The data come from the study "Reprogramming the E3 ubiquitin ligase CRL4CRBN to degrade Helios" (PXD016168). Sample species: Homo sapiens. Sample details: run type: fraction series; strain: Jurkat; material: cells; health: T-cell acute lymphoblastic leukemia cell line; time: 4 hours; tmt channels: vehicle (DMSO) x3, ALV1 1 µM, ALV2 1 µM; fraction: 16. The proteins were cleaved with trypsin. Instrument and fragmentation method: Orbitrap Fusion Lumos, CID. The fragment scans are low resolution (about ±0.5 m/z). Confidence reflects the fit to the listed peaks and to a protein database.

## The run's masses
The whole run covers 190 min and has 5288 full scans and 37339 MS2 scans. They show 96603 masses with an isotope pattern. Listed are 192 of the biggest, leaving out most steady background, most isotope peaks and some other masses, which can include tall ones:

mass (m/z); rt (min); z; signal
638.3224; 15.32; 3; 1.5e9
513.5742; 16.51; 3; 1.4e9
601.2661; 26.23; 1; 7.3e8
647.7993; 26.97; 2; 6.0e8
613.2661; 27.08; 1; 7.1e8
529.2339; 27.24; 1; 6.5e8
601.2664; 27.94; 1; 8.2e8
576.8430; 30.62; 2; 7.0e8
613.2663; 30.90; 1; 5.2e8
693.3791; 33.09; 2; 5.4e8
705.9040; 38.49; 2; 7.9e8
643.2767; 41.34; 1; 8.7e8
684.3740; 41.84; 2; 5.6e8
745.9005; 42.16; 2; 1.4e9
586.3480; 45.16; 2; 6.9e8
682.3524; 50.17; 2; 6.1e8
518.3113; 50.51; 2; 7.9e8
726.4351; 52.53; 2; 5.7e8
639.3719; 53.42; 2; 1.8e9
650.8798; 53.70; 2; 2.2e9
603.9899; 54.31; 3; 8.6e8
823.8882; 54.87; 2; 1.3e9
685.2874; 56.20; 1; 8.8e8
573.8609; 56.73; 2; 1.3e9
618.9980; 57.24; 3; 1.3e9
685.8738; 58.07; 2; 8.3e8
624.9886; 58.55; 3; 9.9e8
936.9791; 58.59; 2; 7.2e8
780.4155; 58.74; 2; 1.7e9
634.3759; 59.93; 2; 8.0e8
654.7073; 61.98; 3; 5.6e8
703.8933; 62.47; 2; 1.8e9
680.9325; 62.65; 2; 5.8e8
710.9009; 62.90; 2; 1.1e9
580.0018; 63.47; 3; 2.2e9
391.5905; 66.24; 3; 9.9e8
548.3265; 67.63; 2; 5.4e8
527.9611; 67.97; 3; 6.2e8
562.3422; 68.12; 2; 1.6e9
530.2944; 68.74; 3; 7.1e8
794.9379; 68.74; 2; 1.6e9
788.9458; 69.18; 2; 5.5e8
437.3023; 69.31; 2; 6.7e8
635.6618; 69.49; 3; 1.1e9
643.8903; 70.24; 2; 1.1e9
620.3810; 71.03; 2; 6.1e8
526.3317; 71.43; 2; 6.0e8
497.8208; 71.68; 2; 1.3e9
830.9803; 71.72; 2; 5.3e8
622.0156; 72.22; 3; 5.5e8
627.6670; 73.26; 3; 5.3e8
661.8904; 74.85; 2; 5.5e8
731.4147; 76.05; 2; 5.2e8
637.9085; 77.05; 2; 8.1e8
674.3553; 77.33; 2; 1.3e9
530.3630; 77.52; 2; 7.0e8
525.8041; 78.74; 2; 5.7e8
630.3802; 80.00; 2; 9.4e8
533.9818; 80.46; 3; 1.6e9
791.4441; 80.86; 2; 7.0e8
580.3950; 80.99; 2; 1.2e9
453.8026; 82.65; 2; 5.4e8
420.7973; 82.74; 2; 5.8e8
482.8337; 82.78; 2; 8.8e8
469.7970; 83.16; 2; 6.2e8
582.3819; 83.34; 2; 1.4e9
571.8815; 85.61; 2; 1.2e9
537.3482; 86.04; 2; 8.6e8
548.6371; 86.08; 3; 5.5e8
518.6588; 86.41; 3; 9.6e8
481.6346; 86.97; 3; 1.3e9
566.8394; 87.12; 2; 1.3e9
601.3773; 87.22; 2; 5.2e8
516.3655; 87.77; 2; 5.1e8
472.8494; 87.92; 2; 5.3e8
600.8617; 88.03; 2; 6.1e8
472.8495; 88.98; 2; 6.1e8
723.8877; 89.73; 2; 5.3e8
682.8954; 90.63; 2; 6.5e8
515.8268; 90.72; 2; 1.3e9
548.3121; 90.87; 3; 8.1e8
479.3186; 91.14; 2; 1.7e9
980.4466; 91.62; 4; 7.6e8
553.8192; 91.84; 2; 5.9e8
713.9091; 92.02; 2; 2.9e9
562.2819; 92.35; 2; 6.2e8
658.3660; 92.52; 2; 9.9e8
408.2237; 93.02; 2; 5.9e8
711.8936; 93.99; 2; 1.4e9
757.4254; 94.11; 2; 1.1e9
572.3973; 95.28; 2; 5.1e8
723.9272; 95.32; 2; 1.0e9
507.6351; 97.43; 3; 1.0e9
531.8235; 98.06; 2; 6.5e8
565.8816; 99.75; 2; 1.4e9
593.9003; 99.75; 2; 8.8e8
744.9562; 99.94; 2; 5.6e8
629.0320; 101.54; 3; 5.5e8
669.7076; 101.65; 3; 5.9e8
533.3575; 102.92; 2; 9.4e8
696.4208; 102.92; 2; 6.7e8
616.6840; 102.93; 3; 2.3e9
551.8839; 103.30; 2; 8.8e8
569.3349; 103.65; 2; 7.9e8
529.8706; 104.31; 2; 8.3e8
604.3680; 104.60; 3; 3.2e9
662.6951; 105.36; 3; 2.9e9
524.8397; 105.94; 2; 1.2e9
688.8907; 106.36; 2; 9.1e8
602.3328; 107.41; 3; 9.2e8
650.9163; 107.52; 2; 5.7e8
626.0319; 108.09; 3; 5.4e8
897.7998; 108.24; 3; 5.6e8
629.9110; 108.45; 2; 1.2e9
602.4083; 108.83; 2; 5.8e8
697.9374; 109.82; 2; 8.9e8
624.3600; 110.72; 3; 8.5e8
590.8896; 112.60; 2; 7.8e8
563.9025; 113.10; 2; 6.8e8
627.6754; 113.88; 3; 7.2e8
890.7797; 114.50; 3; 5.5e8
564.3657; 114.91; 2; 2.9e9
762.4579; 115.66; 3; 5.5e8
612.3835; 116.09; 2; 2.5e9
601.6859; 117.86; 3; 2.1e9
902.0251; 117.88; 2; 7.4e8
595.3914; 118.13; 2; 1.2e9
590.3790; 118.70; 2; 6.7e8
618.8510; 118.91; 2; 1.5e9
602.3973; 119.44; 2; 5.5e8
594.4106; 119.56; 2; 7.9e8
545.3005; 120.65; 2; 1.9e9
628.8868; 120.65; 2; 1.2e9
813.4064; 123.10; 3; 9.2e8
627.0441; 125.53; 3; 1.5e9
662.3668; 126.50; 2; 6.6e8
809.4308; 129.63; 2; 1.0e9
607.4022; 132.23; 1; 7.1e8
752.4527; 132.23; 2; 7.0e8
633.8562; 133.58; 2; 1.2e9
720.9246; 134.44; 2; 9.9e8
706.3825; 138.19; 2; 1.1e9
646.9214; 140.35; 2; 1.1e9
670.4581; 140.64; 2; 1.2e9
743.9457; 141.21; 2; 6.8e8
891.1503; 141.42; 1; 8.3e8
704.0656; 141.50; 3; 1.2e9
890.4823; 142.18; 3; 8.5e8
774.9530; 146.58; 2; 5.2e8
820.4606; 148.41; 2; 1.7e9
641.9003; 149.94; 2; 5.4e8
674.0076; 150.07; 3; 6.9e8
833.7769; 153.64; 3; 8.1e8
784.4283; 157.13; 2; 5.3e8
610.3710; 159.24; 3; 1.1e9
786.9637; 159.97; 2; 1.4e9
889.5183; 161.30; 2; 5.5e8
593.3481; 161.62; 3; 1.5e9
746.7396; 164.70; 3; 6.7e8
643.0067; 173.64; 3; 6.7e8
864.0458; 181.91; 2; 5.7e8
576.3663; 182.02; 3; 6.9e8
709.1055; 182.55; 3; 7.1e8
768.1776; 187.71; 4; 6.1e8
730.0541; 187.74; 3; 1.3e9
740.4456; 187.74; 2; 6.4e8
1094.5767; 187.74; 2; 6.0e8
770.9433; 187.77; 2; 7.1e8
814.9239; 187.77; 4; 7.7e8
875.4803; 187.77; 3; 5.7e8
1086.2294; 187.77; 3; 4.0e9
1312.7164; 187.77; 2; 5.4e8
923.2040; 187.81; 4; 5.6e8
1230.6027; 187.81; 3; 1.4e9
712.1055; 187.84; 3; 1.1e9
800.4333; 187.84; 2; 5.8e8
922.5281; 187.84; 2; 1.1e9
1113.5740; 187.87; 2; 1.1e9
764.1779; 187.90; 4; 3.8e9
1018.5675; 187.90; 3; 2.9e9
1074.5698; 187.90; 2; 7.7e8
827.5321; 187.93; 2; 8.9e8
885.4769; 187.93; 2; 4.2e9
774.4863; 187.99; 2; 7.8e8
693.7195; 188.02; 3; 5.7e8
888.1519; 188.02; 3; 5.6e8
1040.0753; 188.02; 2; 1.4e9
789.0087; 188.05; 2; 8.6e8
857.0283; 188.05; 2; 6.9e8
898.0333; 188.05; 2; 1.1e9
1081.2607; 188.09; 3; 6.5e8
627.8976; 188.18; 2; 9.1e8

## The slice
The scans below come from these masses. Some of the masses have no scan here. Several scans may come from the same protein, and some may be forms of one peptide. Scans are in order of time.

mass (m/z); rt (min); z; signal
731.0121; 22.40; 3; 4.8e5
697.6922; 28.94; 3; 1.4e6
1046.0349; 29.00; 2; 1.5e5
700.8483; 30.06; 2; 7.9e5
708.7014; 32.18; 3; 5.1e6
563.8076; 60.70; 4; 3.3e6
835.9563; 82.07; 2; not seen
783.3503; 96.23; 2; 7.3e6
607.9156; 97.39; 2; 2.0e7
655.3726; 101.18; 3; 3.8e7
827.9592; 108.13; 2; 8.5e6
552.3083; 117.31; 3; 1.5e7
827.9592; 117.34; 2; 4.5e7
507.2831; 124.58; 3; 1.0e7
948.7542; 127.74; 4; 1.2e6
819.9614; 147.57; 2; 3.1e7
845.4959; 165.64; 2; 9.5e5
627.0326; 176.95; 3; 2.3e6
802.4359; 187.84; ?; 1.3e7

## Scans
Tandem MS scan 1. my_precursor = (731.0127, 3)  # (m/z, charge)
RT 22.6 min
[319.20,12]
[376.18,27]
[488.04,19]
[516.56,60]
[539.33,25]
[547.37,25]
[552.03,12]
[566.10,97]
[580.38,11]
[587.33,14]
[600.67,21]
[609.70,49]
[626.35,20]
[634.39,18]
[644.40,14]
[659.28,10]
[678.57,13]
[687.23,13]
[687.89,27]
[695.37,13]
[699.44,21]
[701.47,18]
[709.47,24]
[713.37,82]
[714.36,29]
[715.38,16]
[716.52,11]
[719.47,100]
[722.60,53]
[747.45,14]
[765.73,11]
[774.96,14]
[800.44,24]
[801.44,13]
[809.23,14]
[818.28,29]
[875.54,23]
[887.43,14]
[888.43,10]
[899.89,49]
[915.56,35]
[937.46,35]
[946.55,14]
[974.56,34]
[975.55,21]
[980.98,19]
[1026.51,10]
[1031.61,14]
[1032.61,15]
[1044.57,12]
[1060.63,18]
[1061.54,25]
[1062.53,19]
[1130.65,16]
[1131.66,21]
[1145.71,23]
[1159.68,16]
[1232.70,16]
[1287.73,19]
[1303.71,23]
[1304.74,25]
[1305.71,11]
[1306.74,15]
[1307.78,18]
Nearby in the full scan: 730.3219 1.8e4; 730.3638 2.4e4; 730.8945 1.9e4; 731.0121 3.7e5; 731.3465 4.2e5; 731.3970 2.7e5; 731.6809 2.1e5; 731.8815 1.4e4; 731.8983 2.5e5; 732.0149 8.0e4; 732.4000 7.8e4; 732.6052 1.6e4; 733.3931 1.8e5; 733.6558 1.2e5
Best match: no peptide assigned

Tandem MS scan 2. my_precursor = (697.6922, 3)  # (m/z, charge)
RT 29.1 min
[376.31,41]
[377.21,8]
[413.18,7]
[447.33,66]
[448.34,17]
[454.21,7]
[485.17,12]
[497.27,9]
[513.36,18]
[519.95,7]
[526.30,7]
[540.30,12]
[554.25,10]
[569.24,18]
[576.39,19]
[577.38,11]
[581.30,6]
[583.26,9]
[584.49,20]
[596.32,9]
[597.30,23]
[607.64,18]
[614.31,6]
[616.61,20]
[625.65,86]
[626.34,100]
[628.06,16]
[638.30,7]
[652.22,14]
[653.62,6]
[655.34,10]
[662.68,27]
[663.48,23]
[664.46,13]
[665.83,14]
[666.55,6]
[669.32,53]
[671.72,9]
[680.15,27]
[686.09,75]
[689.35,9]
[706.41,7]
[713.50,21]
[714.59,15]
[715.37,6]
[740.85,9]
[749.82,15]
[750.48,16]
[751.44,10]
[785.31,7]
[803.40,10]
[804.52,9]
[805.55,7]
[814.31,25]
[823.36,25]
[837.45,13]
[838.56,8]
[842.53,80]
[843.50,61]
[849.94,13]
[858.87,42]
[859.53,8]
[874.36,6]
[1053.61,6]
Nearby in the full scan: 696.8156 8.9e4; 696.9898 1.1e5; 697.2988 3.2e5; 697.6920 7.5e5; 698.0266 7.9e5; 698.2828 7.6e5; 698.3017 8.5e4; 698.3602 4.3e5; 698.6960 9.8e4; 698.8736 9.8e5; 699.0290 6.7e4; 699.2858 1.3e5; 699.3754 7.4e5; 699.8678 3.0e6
Best match: [TMT6plex]-SPVAEEPGGGGSSSSEAK[TMT6plex]
ID confidence: 0.99
Other contenders: nothing close
Fragment assignments: 376.31 y(1)+, 447.33 y(2)+, 576.39 y(3)+, 663.48 y(4)+, 750.48 y(5)+, 837.45 y(6)+, 519.95 y(9)++, 625.65 y(12)++, 513.36 b(3)+, 713.50 b(5)+, 842.53 b(6)+, 1053.61 b(9)+, 628.06 b(12)++, 671.72 b(13)++, 858.87 b(17)++, 584.49 b(4)+ or b(11)++, 377.21 y(1)+ iso1, 448.34 y(2)+ iso1, 664.46 y(4)+ iso1, 751.44 y(5)+ iso1, 838.56 y(6)+ iso1

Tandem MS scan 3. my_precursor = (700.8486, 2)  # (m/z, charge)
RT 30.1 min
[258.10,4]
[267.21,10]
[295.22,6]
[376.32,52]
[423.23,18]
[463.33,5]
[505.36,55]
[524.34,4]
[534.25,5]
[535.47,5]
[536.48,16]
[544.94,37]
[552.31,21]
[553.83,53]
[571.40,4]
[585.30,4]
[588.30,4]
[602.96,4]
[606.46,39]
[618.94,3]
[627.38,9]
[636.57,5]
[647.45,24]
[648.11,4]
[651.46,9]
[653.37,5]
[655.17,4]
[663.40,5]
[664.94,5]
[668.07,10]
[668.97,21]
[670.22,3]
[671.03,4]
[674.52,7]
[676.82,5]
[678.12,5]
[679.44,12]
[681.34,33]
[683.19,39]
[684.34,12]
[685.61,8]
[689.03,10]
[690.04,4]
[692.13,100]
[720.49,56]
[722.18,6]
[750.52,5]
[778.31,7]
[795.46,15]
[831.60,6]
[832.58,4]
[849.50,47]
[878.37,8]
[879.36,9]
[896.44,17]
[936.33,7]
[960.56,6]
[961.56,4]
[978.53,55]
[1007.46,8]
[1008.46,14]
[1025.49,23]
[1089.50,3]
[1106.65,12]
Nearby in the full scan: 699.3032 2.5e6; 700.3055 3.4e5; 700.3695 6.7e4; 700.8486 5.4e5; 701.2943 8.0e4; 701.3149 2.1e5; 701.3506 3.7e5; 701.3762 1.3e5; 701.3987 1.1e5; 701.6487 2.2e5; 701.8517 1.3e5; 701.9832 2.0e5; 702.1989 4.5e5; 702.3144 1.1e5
Best match: FFQEENTEK[TMT6plex]
ID confidence: 0.99
Other contenders: nothing close
Fragment assignments: 376.32 y(1)+, 505.36 y(2)+, 606.46 y(3)+, 720.49 y(4)+, 849.50 y(5)+, 978.53 y(6)+, 1106.65 y(7)+, 553.83 y(7)++, 627.38 y(8)++, 295.22 b(2)+, 423.23 b(3)+, 552.31 b(4)+, 681.34 b(5)+, 795.46 b(6)+, 896.44 b(7)+, 1025.49 b(8)+, 960.56 y(6)-H2O+, 1089.50 y(7)-NH3+, 534.25 b(4)-H2O+, 663.40 b(5)-H2O+, 778.31 b(6)-NH3+, 878.37 b(7)-H2O+, 879.36 b(7)-NH3+, 1007.46 b(8)-H2O+, 1008.46 b(8)-NH3+, 267.21 a(2)+, 524.34 a(4)+, 653.37 a(5)+, 692.13 parent-H2O++

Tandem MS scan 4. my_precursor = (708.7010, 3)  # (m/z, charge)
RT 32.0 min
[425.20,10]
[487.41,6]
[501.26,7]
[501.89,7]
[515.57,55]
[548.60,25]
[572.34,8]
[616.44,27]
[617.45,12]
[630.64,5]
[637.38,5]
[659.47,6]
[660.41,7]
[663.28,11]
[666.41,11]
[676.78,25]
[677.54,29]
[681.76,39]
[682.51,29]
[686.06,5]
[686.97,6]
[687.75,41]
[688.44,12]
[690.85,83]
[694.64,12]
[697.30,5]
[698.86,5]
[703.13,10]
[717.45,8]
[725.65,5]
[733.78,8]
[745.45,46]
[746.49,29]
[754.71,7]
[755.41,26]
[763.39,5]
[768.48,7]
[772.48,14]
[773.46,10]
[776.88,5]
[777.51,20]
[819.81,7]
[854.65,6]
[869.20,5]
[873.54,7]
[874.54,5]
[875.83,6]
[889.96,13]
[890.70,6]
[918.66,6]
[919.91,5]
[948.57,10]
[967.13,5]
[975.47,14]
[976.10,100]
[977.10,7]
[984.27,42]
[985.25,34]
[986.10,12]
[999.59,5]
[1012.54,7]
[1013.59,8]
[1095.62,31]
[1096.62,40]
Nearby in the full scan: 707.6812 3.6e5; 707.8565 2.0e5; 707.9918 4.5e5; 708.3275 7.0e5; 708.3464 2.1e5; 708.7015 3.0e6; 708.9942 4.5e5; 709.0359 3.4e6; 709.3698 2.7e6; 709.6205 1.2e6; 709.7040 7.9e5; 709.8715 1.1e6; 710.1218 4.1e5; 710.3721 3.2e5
Best match: [TMT6plex]-GTVEEQRPPELSPGAGDR
ID confidence: 0.99
Other contenders: nothing close
Fragment assignments: 572.34 y(6)+, 659.47 y(7)+, 772.48 y(8)+, 1095.62 y(11)+, 548.60 y(11)++, 690.85 y(13)++, 869.20 y(16)++, 487.41 b(3)+, 616.44 b(4)+, 745.45 b(5)+, 873.54 b(6)+, 515.57 b(7)++, 676.78 b(10)++, 889.96 b(15)++, 975.47 b(17)++, 717.45 a(5)+, 703.13 parent-H2O+++, 617.45 b(4)+ iso1, 874.54 b(6)+ iso1

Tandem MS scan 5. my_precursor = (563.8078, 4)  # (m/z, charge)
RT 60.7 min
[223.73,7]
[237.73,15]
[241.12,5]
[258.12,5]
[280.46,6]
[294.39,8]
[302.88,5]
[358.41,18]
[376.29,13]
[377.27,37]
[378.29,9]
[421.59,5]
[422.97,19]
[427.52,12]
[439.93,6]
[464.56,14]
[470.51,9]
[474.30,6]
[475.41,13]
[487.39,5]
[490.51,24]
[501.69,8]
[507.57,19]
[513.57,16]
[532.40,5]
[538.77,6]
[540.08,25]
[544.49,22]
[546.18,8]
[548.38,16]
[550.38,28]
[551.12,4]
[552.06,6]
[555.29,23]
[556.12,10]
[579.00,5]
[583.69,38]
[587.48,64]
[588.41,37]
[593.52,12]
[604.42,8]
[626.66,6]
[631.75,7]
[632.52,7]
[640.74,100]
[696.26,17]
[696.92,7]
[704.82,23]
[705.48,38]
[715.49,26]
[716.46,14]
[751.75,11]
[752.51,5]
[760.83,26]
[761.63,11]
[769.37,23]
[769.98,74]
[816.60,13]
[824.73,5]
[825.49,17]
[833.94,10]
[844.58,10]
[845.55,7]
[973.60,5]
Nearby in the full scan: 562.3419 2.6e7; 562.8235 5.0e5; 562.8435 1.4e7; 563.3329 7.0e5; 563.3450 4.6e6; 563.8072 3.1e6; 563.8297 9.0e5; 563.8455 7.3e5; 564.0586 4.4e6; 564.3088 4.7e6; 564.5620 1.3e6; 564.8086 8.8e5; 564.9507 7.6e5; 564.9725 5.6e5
Best match: [TMT6plex]-FPLQEENSVTHHEVK[TMT6plex]
ID confidence: 0.99
Other contenders: nothing close
Fragment assignments: 376.29 y(1)+, 475.41 y(2)+, 604.42 y(3)+, 302.88 y(3)++, 439.93 y(5)++, 490.51 y(6)++, 540.08 y(7)++, 583.69 y(8)++, 640.74 y(9)++, 427.52 y(9)+++, 704.82 y(10)++, 470.51 y(10)+++, 769.37 y(11)++, 513.57 y(11)+++, 377.27 b(1)+, 474.30 b(2)+, 587.48 b(3)+, 715.49 b(4)+, 844.58 b(5)+, 973.60 b(6)+, 544.49 b(7)++, 579.00 b(8)-H2O++, 358.41 b(4)++ or y(1)-H2O+, 378.29 b(1)+ iso1, 716.46 b(4)+ iso1, 845.55 b(5)+ iso1

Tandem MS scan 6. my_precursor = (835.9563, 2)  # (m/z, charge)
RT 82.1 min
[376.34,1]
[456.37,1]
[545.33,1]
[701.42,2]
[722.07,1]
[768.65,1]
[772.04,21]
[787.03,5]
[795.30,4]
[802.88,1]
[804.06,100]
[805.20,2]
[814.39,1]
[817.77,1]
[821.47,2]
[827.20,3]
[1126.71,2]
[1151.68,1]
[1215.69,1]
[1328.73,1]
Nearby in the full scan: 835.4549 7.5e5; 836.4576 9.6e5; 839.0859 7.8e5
Best match: [TMT6plex]-LIGM[Oxidation]NC[Carbamidomethyl]TLM[Oxidation]K[TMT6plex]
ID confidence: 0.90
Other contenders: nothing close
Fragment assignments: 376.34 y(1)+, 827.20 parent-H2O++

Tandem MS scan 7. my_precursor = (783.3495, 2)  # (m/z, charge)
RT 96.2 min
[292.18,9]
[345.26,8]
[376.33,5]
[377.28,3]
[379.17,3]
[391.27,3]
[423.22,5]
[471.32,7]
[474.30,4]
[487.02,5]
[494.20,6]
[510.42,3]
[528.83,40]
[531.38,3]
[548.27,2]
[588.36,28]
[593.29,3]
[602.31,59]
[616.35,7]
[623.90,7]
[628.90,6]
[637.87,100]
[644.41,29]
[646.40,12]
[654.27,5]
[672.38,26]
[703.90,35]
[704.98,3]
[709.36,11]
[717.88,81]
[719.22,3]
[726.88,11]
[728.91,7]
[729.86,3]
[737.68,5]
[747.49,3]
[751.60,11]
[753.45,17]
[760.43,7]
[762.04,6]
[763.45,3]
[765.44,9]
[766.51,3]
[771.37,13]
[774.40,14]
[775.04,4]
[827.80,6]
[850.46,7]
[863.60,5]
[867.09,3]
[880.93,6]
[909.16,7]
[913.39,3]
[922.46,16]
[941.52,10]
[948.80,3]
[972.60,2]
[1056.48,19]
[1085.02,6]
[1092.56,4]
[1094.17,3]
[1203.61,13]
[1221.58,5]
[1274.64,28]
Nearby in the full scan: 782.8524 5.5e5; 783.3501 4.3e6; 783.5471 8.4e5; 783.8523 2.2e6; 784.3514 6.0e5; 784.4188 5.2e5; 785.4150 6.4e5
Best match: [TMT6plex]-DEGLHC[Carbamidomethyl]DFAC[Carbamidomethyl]L
ID confidence: 0.99
Other contenders: nothing close
Fragment assignments: 292.18 y(2)+, 510.42 y(4)+, 922.46 y(7)+, 1092.56 y(9)+, 1221.58 y(10)+, 474.30 b(2)+, 531.38 b(3)+, 644.41 b(4)+, 941.52 b(6)+, 1056.48 b(7)+, 528.83 b(7)++, 1203.61 b(8)+, 1274.64 b(9)+, 637.87 b(9)++, 717.88 b(10)++, 763.45 b(5)-H2O+, 616.35 a(4)+, 753.45 a(5)+, 602.31 b(8)++ or y(10)-H2O++, 774.40 parent-H2O++

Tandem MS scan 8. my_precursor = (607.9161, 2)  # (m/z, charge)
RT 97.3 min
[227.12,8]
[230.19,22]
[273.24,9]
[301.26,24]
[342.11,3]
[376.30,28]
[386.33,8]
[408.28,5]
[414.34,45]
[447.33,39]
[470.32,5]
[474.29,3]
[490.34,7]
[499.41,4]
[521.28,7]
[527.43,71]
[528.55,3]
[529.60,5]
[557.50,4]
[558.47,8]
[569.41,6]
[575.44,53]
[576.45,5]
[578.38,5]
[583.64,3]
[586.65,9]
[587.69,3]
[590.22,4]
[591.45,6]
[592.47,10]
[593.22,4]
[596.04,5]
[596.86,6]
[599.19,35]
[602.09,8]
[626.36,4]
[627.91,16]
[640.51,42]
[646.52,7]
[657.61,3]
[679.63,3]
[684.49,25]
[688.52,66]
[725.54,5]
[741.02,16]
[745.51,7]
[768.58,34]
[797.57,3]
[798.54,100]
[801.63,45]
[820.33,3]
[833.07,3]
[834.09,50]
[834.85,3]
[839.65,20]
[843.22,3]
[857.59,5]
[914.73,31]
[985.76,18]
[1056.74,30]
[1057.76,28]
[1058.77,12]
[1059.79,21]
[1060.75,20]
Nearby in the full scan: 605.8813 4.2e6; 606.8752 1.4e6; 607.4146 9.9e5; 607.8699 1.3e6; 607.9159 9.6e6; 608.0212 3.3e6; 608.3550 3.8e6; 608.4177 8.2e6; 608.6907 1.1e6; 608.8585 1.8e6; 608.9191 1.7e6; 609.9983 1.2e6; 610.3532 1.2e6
Best match: [TMT6plex]-ALLLQAK[TMT6plex]
ID confidence: 0.99
Other contenders: nothing close
Fragment assignments: 376.30 y(1)+, 447.33 y(2)+, 575.44 y(3)+, 688.52 y(4)+, 801.63 y(5)+, 914.73 y(6)+, 301.26 b(1)+, 414.34 b(2)+, 527.43 b(3)+, 640.51 b(4)+, 768.58 b(5)+, 839.65 b(6)+, 557.50 y(3)-H2O+, 558.47 y(3)-NH3+, 273.24 a(1)+, 386.33 a(2)+, 499.41 a(3)+, 599.19 parent-H2O++, 528.55 b(3)+ iso1, 576.45 y(3)+ iso1

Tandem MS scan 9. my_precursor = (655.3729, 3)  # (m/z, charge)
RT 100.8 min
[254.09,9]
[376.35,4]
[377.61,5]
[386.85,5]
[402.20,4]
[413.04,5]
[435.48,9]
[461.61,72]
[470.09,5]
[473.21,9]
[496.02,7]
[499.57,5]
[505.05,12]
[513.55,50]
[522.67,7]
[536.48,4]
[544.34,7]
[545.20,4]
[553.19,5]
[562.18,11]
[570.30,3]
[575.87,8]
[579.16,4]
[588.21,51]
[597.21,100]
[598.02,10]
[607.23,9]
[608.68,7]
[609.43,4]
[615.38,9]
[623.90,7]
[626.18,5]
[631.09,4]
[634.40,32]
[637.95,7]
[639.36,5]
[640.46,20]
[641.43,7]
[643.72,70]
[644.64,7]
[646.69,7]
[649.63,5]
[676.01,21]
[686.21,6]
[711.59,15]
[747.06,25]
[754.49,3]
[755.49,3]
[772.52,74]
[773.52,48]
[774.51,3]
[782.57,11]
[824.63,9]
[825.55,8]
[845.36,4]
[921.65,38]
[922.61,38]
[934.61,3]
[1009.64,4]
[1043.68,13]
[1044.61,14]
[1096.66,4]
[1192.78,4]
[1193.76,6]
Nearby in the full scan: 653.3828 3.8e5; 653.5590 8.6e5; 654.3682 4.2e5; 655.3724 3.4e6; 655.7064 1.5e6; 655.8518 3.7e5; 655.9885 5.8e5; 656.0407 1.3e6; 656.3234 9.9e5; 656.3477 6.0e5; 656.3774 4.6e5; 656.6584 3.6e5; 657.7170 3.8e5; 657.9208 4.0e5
Best match: [TMT6plex]-PASSSLPSSPPPQLLTR
ID confidence: 0.40
Other contenders: nothing close
Fragment assignments: 824.63 y(7)+, 413.04 y(7)++, 921.65 y(8)+, 461.61 y(8)++, 505.05 y(9)++, 1192.78 y(11)+, 597.21 y(11)++, 772.52 b(6)+, 435.48 b(7)++, 1043.68 b(9)+, 754.49 b(6)-H2O+, 513.55 b(9)-H2O++, 562.18 b(10)-H2O++, 649.63 parent-H2O+++

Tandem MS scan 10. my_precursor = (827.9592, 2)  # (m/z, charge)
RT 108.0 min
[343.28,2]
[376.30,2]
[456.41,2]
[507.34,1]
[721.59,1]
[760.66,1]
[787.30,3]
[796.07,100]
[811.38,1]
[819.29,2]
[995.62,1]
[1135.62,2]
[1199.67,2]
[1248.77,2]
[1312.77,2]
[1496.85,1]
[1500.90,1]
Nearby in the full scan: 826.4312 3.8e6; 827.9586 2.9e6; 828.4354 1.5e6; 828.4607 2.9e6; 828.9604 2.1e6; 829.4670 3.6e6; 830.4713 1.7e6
Best match: [TMT6plex]-LIGM[Oxidation]NC[Carbamidomethyl]TLMK[TMT6plex]
ID confidence: 0.90
Other contenders: nothing close
Fragment assignments: 376.30 y(1)+, 507.34 y(2)+, 721.59 y(4)+, 1199.67 y(8)+, 343.28 b(1)+, 456.41 b(2)+

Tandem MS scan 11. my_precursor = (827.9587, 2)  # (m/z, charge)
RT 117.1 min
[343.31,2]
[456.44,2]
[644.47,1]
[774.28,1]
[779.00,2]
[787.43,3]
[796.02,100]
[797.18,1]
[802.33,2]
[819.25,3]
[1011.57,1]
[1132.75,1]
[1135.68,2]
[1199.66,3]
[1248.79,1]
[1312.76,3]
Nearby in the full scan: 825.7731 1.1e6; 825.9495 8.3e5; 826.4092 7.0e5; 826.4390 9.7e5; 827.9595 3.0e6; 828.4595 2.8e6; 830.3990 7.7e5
Same precursor as scan 10, but 9 min later. A modification may sit on another residue here, which would move the fragments between the two sites. The peaks in common include scan 10's b(1)+, b(2)+ and y(8)+.
Best match: [TMT6plex]-LIGMNC[Carbamidomethyl]TLM[Oxidation]K[TMT6plex]
ID confidence: 0.90
Other contenders: nothing close
Fragment assignments: 1011.57 y(6)+, 1199.66 y(8)+, 1312.76 y(9)+, 343.31 b(1)+, 456.44 b(2)+, 644.47 b(4)+, 1132.75 b(8)+, 819.25 parent-H2O++

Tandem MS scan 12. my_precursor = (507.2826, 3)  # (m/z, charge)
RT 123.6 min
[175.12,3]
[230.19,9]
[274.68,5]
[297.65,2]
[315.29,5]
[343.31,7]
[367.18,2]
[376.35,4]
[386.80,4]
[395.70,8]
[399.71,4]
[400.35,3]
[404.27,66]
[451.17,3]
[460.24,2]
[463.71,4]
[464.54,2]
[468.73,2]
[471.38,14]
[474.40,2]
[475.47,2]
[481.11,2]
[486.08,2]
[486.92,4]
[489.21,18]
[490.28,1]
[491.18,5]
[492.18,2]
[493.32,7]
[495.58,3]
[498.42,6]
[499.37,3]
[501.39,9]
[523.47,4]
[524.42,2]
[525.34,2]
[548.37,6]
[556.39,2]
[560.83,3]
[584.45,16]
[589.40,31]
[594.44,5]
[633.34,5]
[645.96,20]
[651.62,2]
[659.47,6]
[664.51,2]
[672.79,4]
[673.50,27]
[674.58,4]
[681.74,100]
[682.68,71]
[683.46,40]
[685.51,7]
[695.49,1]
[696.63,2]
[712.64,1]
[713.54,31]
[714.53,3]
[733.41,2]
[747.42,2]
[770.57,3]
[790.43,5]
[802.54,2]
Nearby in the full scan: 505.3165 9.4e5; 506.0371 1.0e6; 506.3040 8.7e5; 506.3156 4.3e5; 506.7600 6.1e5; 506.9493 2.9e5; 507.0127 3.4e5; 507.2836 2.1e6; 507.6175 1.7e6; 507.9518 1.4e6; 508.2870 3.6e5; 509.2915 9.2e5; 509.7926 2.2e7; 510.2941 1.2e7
Best match: RNAGNAVRSAM[Oxidation]K[TMT6plex]
ID confidence: 0.99
Other contenders: nothing close
Fragment assignments: 376.35 y(1)+, 523.47 y(2)+, 594.44 y(3)+, 584.45 b(6)+, 673.50 y(11)-H2O++, 501.39 parent-H2O+++, 524.42 y(2)+ iso1

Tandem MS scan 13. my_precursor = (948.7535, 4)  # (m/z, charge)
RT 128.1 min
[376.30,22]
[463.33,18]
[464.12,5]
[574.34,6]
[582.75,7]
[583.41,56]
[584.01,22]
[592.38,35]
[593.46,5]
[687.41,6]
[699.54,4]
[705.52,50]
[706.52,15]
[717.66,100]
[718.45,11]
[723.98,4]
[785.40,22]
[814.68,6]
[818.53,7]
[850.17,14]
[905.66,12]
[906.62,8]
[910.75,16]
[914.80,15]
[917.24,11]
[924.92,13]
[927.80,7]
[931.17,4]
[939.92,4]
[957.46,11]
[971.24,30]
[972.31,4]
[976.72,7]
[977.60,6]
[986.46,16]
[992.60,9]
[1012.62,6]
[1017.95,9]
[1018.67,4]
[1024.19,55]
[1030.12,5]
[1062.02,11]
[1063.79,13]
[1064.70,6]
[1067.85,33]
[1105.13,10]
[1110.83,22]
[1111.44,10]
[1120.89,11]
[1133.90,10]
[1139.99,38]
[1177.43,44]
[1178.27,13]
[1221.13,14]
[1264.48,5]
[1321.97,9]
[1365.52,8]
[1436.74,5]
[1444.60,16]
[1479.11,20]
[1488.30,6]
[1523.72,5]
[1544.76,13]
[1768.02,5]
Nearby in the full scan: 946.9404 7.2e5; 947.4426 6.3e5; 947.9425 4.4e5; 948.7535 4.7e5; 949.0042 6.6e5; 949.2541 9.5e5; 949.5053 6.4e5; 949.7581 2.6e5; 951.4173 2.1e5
Best match: [TMT6plex]-TGQEYK[TMT6plex]PGN[Deamidated]PPAEIGQNISSNSSASILESK[TMT6plex]
ID confidence: 0.40
Other contenders: [TMT6plex]-TGQEYK[TMT6plex]PGNPPAEIGQN[Deamidated]ISSNSSASILESK[TMT6plex] (confidence 0.25); [TMT6plex]-TGQEYK[TMT6plex]PGNPPAEIGQ[Deamidated]NISSNSSASILESK[TMT6plex] (confidence 0.10); [TMT6plex]-TGQ[Deamidated]EYK[TMT6plex]PGNPPAEIGQNISSNSSASILESK[TMT6plex] (confidence 0.05)
Positional isomers that this scan does not fully resolve.
Fragment assignments, assuming the first: 376.30 y(1)+, 463.33 y(2)+, 592.38 y(3)+, 705.52 y(4)+, 818.53 y(5)+, 905.66 y(6)+, 976.72 y(7)+, 1063.79 y(8)+, 583.41 b(6)++, 717.66 b(9)++, 914.80 b(13)++, 1120.89 b(17)++, 1177.43 b(18)++, 1221.13 b(19)++, 1321.97 b(21)++, 1365.52 b(22)++, 1444.60 b(24)++, 1544.76 b(26)++, 574.34 y(3)-H2O+, 687.41 y(4)-H2O+, 917.24 y(16)-H2O++, 1479.11 b(25)-H2O++ or b(25)-NH3++, 593.46 y(3)+ iso1, 706.52 y(4)+ iso1, 906.62 y(6)+ iso1, 1064.70 y(8)+ iso1

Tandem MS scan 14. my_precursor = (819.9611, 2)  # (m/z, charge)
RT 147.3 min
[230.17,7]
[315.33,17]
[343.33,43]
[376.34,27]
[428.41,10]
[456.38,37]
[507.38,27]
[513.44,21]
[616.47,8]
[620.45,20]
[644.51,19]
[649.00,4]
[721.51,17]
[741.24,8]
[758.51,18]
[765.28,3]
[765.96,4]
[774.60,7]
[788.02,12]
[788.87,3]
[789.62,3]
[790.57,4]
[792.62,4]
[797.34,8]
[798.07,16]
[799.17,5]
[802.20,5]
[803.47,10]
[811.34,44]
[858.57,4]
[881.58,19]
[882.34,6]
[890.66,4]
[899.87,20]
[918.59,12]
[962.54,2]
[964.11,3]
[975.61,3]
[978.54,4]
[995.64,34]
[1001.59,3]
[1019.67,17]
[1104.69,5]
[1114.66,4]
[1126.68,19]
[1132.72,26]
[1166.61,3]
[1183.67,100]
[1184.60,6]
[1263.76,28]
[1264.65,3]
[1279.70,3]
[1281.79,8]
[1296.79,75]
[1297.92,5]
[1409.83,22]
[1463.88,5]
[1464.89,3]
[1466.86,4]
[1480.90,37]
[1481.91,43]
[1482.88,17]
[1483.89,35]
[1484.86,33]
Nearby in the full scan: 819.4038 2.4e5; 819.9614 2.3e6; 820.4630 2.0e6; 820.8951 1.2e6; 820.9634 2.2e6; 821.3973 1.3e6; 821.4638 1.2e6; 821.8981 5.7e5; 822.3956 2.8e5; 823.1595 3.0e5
Relative to scan 11, the neutral mass is about 16.00 Da lighter. The peaks in common include that scan's b(1)+, b(2)+, b(4)+ and b(8)+. Shifted by that mass: that scan's y(6)+ to 995.64, y(8)+ to 1183.67, y(9)+ to 1296.79.
Best match: [TMT6plex]-LIGMNC[Carbamidomethyl]TLMK[TMT6plex]
ID confidence: 0.99
Other contenders: nothing close
Fragment assignments: 376.34 y(1)+, 507.38 y(2)+, 620.45 y(3)+, 721.51 y(4)+, 881.58 y(5)+, 995.64 y(6)+, 1126.68 y(7)+, 1183.67 y(8)+, 1296.79 y(9)+, 649.00 y(9)++, 343.33 b(1)+, 456.38 b(2)+, 513.44 b(3)+, 644.51 b(4)+, 758.51 b(5)+, 918.59 b(6)+, 1019.67 b(7)+, 1132.72 b(8)+, 1263.76 b(9)+, 978.54 y(6)-NH3+, 1166.61 y(8)-NH3+, 1279.70 y(9)-NH3+, 1001.59 b(7)-H2O+, 1114.66 b(8)-H2O+, 315.33 a(1)+, 428.41 a(2)+, 616.47 a(4)+, 1104.69 a(8)+, 811.34 parent-H2O++, 1184.60 y(8)+ iso1, 1264.65 b(9)+ iso1, 1297.92 y(9)+ iso1

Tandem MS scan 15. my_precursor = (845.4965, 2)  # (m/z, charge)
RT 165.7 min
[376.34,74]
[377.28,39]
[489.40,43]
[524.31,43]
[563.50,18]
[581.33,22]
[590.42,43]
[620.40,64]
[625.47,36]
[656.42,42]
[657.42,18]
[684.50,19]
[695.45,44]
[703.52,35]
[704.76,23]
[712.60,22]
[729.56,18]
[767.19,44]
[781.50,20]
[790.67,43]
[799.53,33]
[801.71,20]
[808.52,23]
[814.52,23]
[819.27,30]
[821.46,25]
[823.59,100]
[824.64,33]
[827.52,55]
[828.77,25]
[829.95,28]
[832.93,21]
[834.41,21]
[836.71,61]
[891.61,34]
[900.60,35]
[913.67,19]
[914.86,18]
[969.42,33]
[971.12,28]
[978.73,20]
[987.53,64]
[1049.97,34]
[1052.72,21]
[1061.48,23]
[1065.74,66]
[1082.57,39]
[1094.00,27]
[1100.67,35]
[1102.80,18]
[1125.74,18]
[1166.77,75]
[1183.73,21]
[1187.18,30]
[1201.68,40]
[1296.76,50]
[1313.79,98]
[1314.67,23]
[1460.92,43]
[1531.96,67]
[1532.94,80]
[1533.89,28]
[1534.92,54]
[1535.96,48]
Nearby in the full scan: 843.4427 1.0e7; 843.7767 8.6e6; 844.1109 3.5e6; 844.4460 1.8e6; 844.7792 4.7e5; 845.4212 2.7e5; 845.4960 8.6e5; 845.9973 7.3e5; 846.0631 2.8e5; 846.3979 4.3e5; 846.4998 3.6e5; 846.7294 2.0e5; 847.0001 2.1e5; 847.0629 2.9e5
Best match: [TMT6plex]-FFTSSTSLTLK[TMT6plex]
ID confidence: 0.99
Other contenders: nothing close
Fragment assignments: 376.34 y(1)+, 489.40 y(2)+, 590.42 y(3)+, 703.52 y(4)+, 790.67 y(5)+, 891.61 y(6)+, 978.73 y(7)+, 1065.74 y(8)+, 1166.77 y(9)+, 1313.79 y(10)+, 524.31 b(2)+, 625.47 b(3)+, 712.60 b(4)+, 799.53 b(5)+, 900.60 b(6)+, 987.53 b(7)+, 1100.67 b(8)+, 1201.68 b(9)+, 781.50 b(5)-H2O+, 1082.57 b(8)-H2O+, 1183.73 b(9)-H2O+, 684.50 a(4)+, 1296.76 b(10)-H2O+ or y(10)-NH3+, 836.71 parent-H2O++

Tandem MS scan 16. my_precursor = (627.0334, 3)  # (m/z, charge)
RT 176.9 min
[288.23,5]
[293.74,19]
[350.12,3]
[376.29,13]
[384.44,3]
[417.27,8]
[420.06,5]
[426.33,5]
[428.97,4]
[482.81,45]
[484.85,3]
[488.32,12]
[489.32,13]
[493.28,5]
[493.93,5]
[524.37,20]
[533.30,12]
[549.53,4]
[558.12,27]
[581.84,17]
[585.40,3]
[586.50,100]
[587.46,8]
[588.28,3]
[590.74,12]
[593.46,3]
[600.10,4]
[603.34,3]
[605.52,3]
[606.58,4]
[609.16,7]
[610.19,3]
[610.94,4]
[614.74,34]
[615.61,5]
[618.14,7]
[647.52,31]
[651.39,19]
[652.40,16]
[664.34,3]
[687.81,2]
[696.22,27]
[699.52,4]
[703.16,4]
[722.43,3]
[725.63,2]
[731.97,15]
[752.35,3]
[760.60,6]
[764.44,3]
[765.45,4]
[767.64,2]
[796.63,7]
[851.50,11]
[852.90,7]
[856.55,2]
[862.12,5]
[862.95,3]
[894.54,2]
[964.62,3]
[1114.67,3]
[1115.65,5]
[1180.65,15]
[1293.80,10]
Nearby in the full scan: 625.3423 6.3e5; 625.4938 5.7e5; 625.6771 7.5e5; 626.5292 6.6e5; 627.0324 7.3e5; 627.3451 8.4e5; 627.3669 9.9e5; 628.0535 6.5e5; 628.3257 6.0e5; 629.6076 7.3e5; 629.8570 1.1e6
Best match: [TMT6plex]-TYVEEITDLPIK[TMT6plex]
ID confidence: 0.99
Other contenders: nothing close
Fragment assignments: 376.29 y(1)+, 489.32 y(2)+, 586.50 y(3)+, 293.74 y(3)++, 699.52 y(4)+, 593.46 b(3)+, 722.43 b(4)+, 851.50 b(5)+, 964.62 b(6)+, 482.81 b(6)++, 533.30 b(7)++, 1180.65 b(8)+, 590.74 b(8)++, 1293.80 b(9)+, 647.52 b(9)++, 696.22 b(10)++, 796.63 y(5)-H2O+, 524.37 b(7)-H2O++, 581.84 b(8)-H2O++, 587.46 y(3)+ iso1

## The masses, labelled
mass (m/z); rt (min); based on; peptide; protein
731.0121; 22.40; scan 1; no label; -
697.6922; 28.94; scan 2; [TMT6plex]-SPVAEEPGGGGSSSSEAK[TMT6plex]; SH3BP5L
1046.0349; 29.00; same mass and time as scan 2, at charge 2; [TMT6plex]-SPVAEEPGGGGSSSSEAK[TMT6plex]; SH3BP5L
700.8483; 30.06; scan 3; FFQEENTEK[TMT6plex]; PSMD12
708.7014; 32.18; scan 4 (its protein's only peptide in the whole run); [TMT6plex]-GTVEEQRPPELSPGAGDR; LRCH4 (rests on one peptide)
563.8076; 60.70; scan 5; [TMT6plex]-FPLQEENSVTHHEVK[TMT6plex]; KMT5A
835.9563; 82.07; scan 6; [TMT6plex]-LIGM[Oxidation]NC[Carbamidomethyl]TLM[Oxidation]K[TMT6plex]; RRM2
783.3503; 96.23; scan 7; [TMT6plex]-DEGLHC[Carbamidomethyl]DFAC[Carbamidomethyl]L; RRM2 (or a close relative)
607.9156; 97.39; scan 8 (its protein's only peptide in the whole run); [TMT6plex]-ALLLQAK[TMT6plex]; MTX1 (or a close relative) (rests on one peptide)
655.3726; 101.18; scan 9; [TMT6plex]-PASSSLPSSPPPQLLTR (only a guess); NUP88, if the peptide is right
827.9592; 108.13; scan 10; [TMT6plex]-LIGM[Oxidation]NC[Carbamidomethyl]TLMK[TMT6plex]; RRM2
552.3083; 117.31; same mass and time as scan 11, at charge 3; [TMT6plex]-LIGMNC[Carbamidomethyl]TLM[Oxidation]K[TMT6plex]; RRM2
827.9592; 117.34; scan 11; [TMT6plex]-LIGMNC[Carbamidomethyl]TLM[Oxidation]K[TMT6plex]; RRM2
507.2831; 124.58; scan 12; RNAGNAVRSAM[Oxidation]K[TMT6plex]; KMT5A
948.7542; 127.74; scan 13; [TMT6plex]-TGQEYK[TMT6plex]PGN[Deamidated]PPAEIGQNISSNSSASILESK[TMT6plex] (site uncertain); EPRS1
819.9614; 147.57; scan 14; [TMT6plex]-LIGMNC[Carbamidomethyl]TLMK[TMT6plex]; RRM2
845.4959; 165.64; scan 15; [TMT6plex]-FFTSSTSLTLK[TMT6plex]; NUP88
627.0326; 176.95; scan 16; [TMT6plex]-TYVEEITDLPIK[TMT6plex]; PSMD12
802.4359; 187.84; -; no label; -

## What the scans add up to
- Scans 3 and 16: 2 peptides of 26S proteasome non-ATPase regulatory subunit 12 (PSMD12, O00232). These scans cover residues 110-121 and 213-221 of its 456 residues.
- Scans 5 and 12: 2 peptides of N-lysine methyltransferase KMT5A (KMT5A, Q9NQR1). These scans cover residues 109-123 and 140-151 of its 393 residues.
- Scans 6, 7, 10, 11 and 14: 2 peptides of Ribonucleoside-diphosphate reductase subunit M2 (RRM2, P31350). These scans cover residues 265-275 and 312-321 of its 389 residues. 1 of the peptides could also come from a close relative.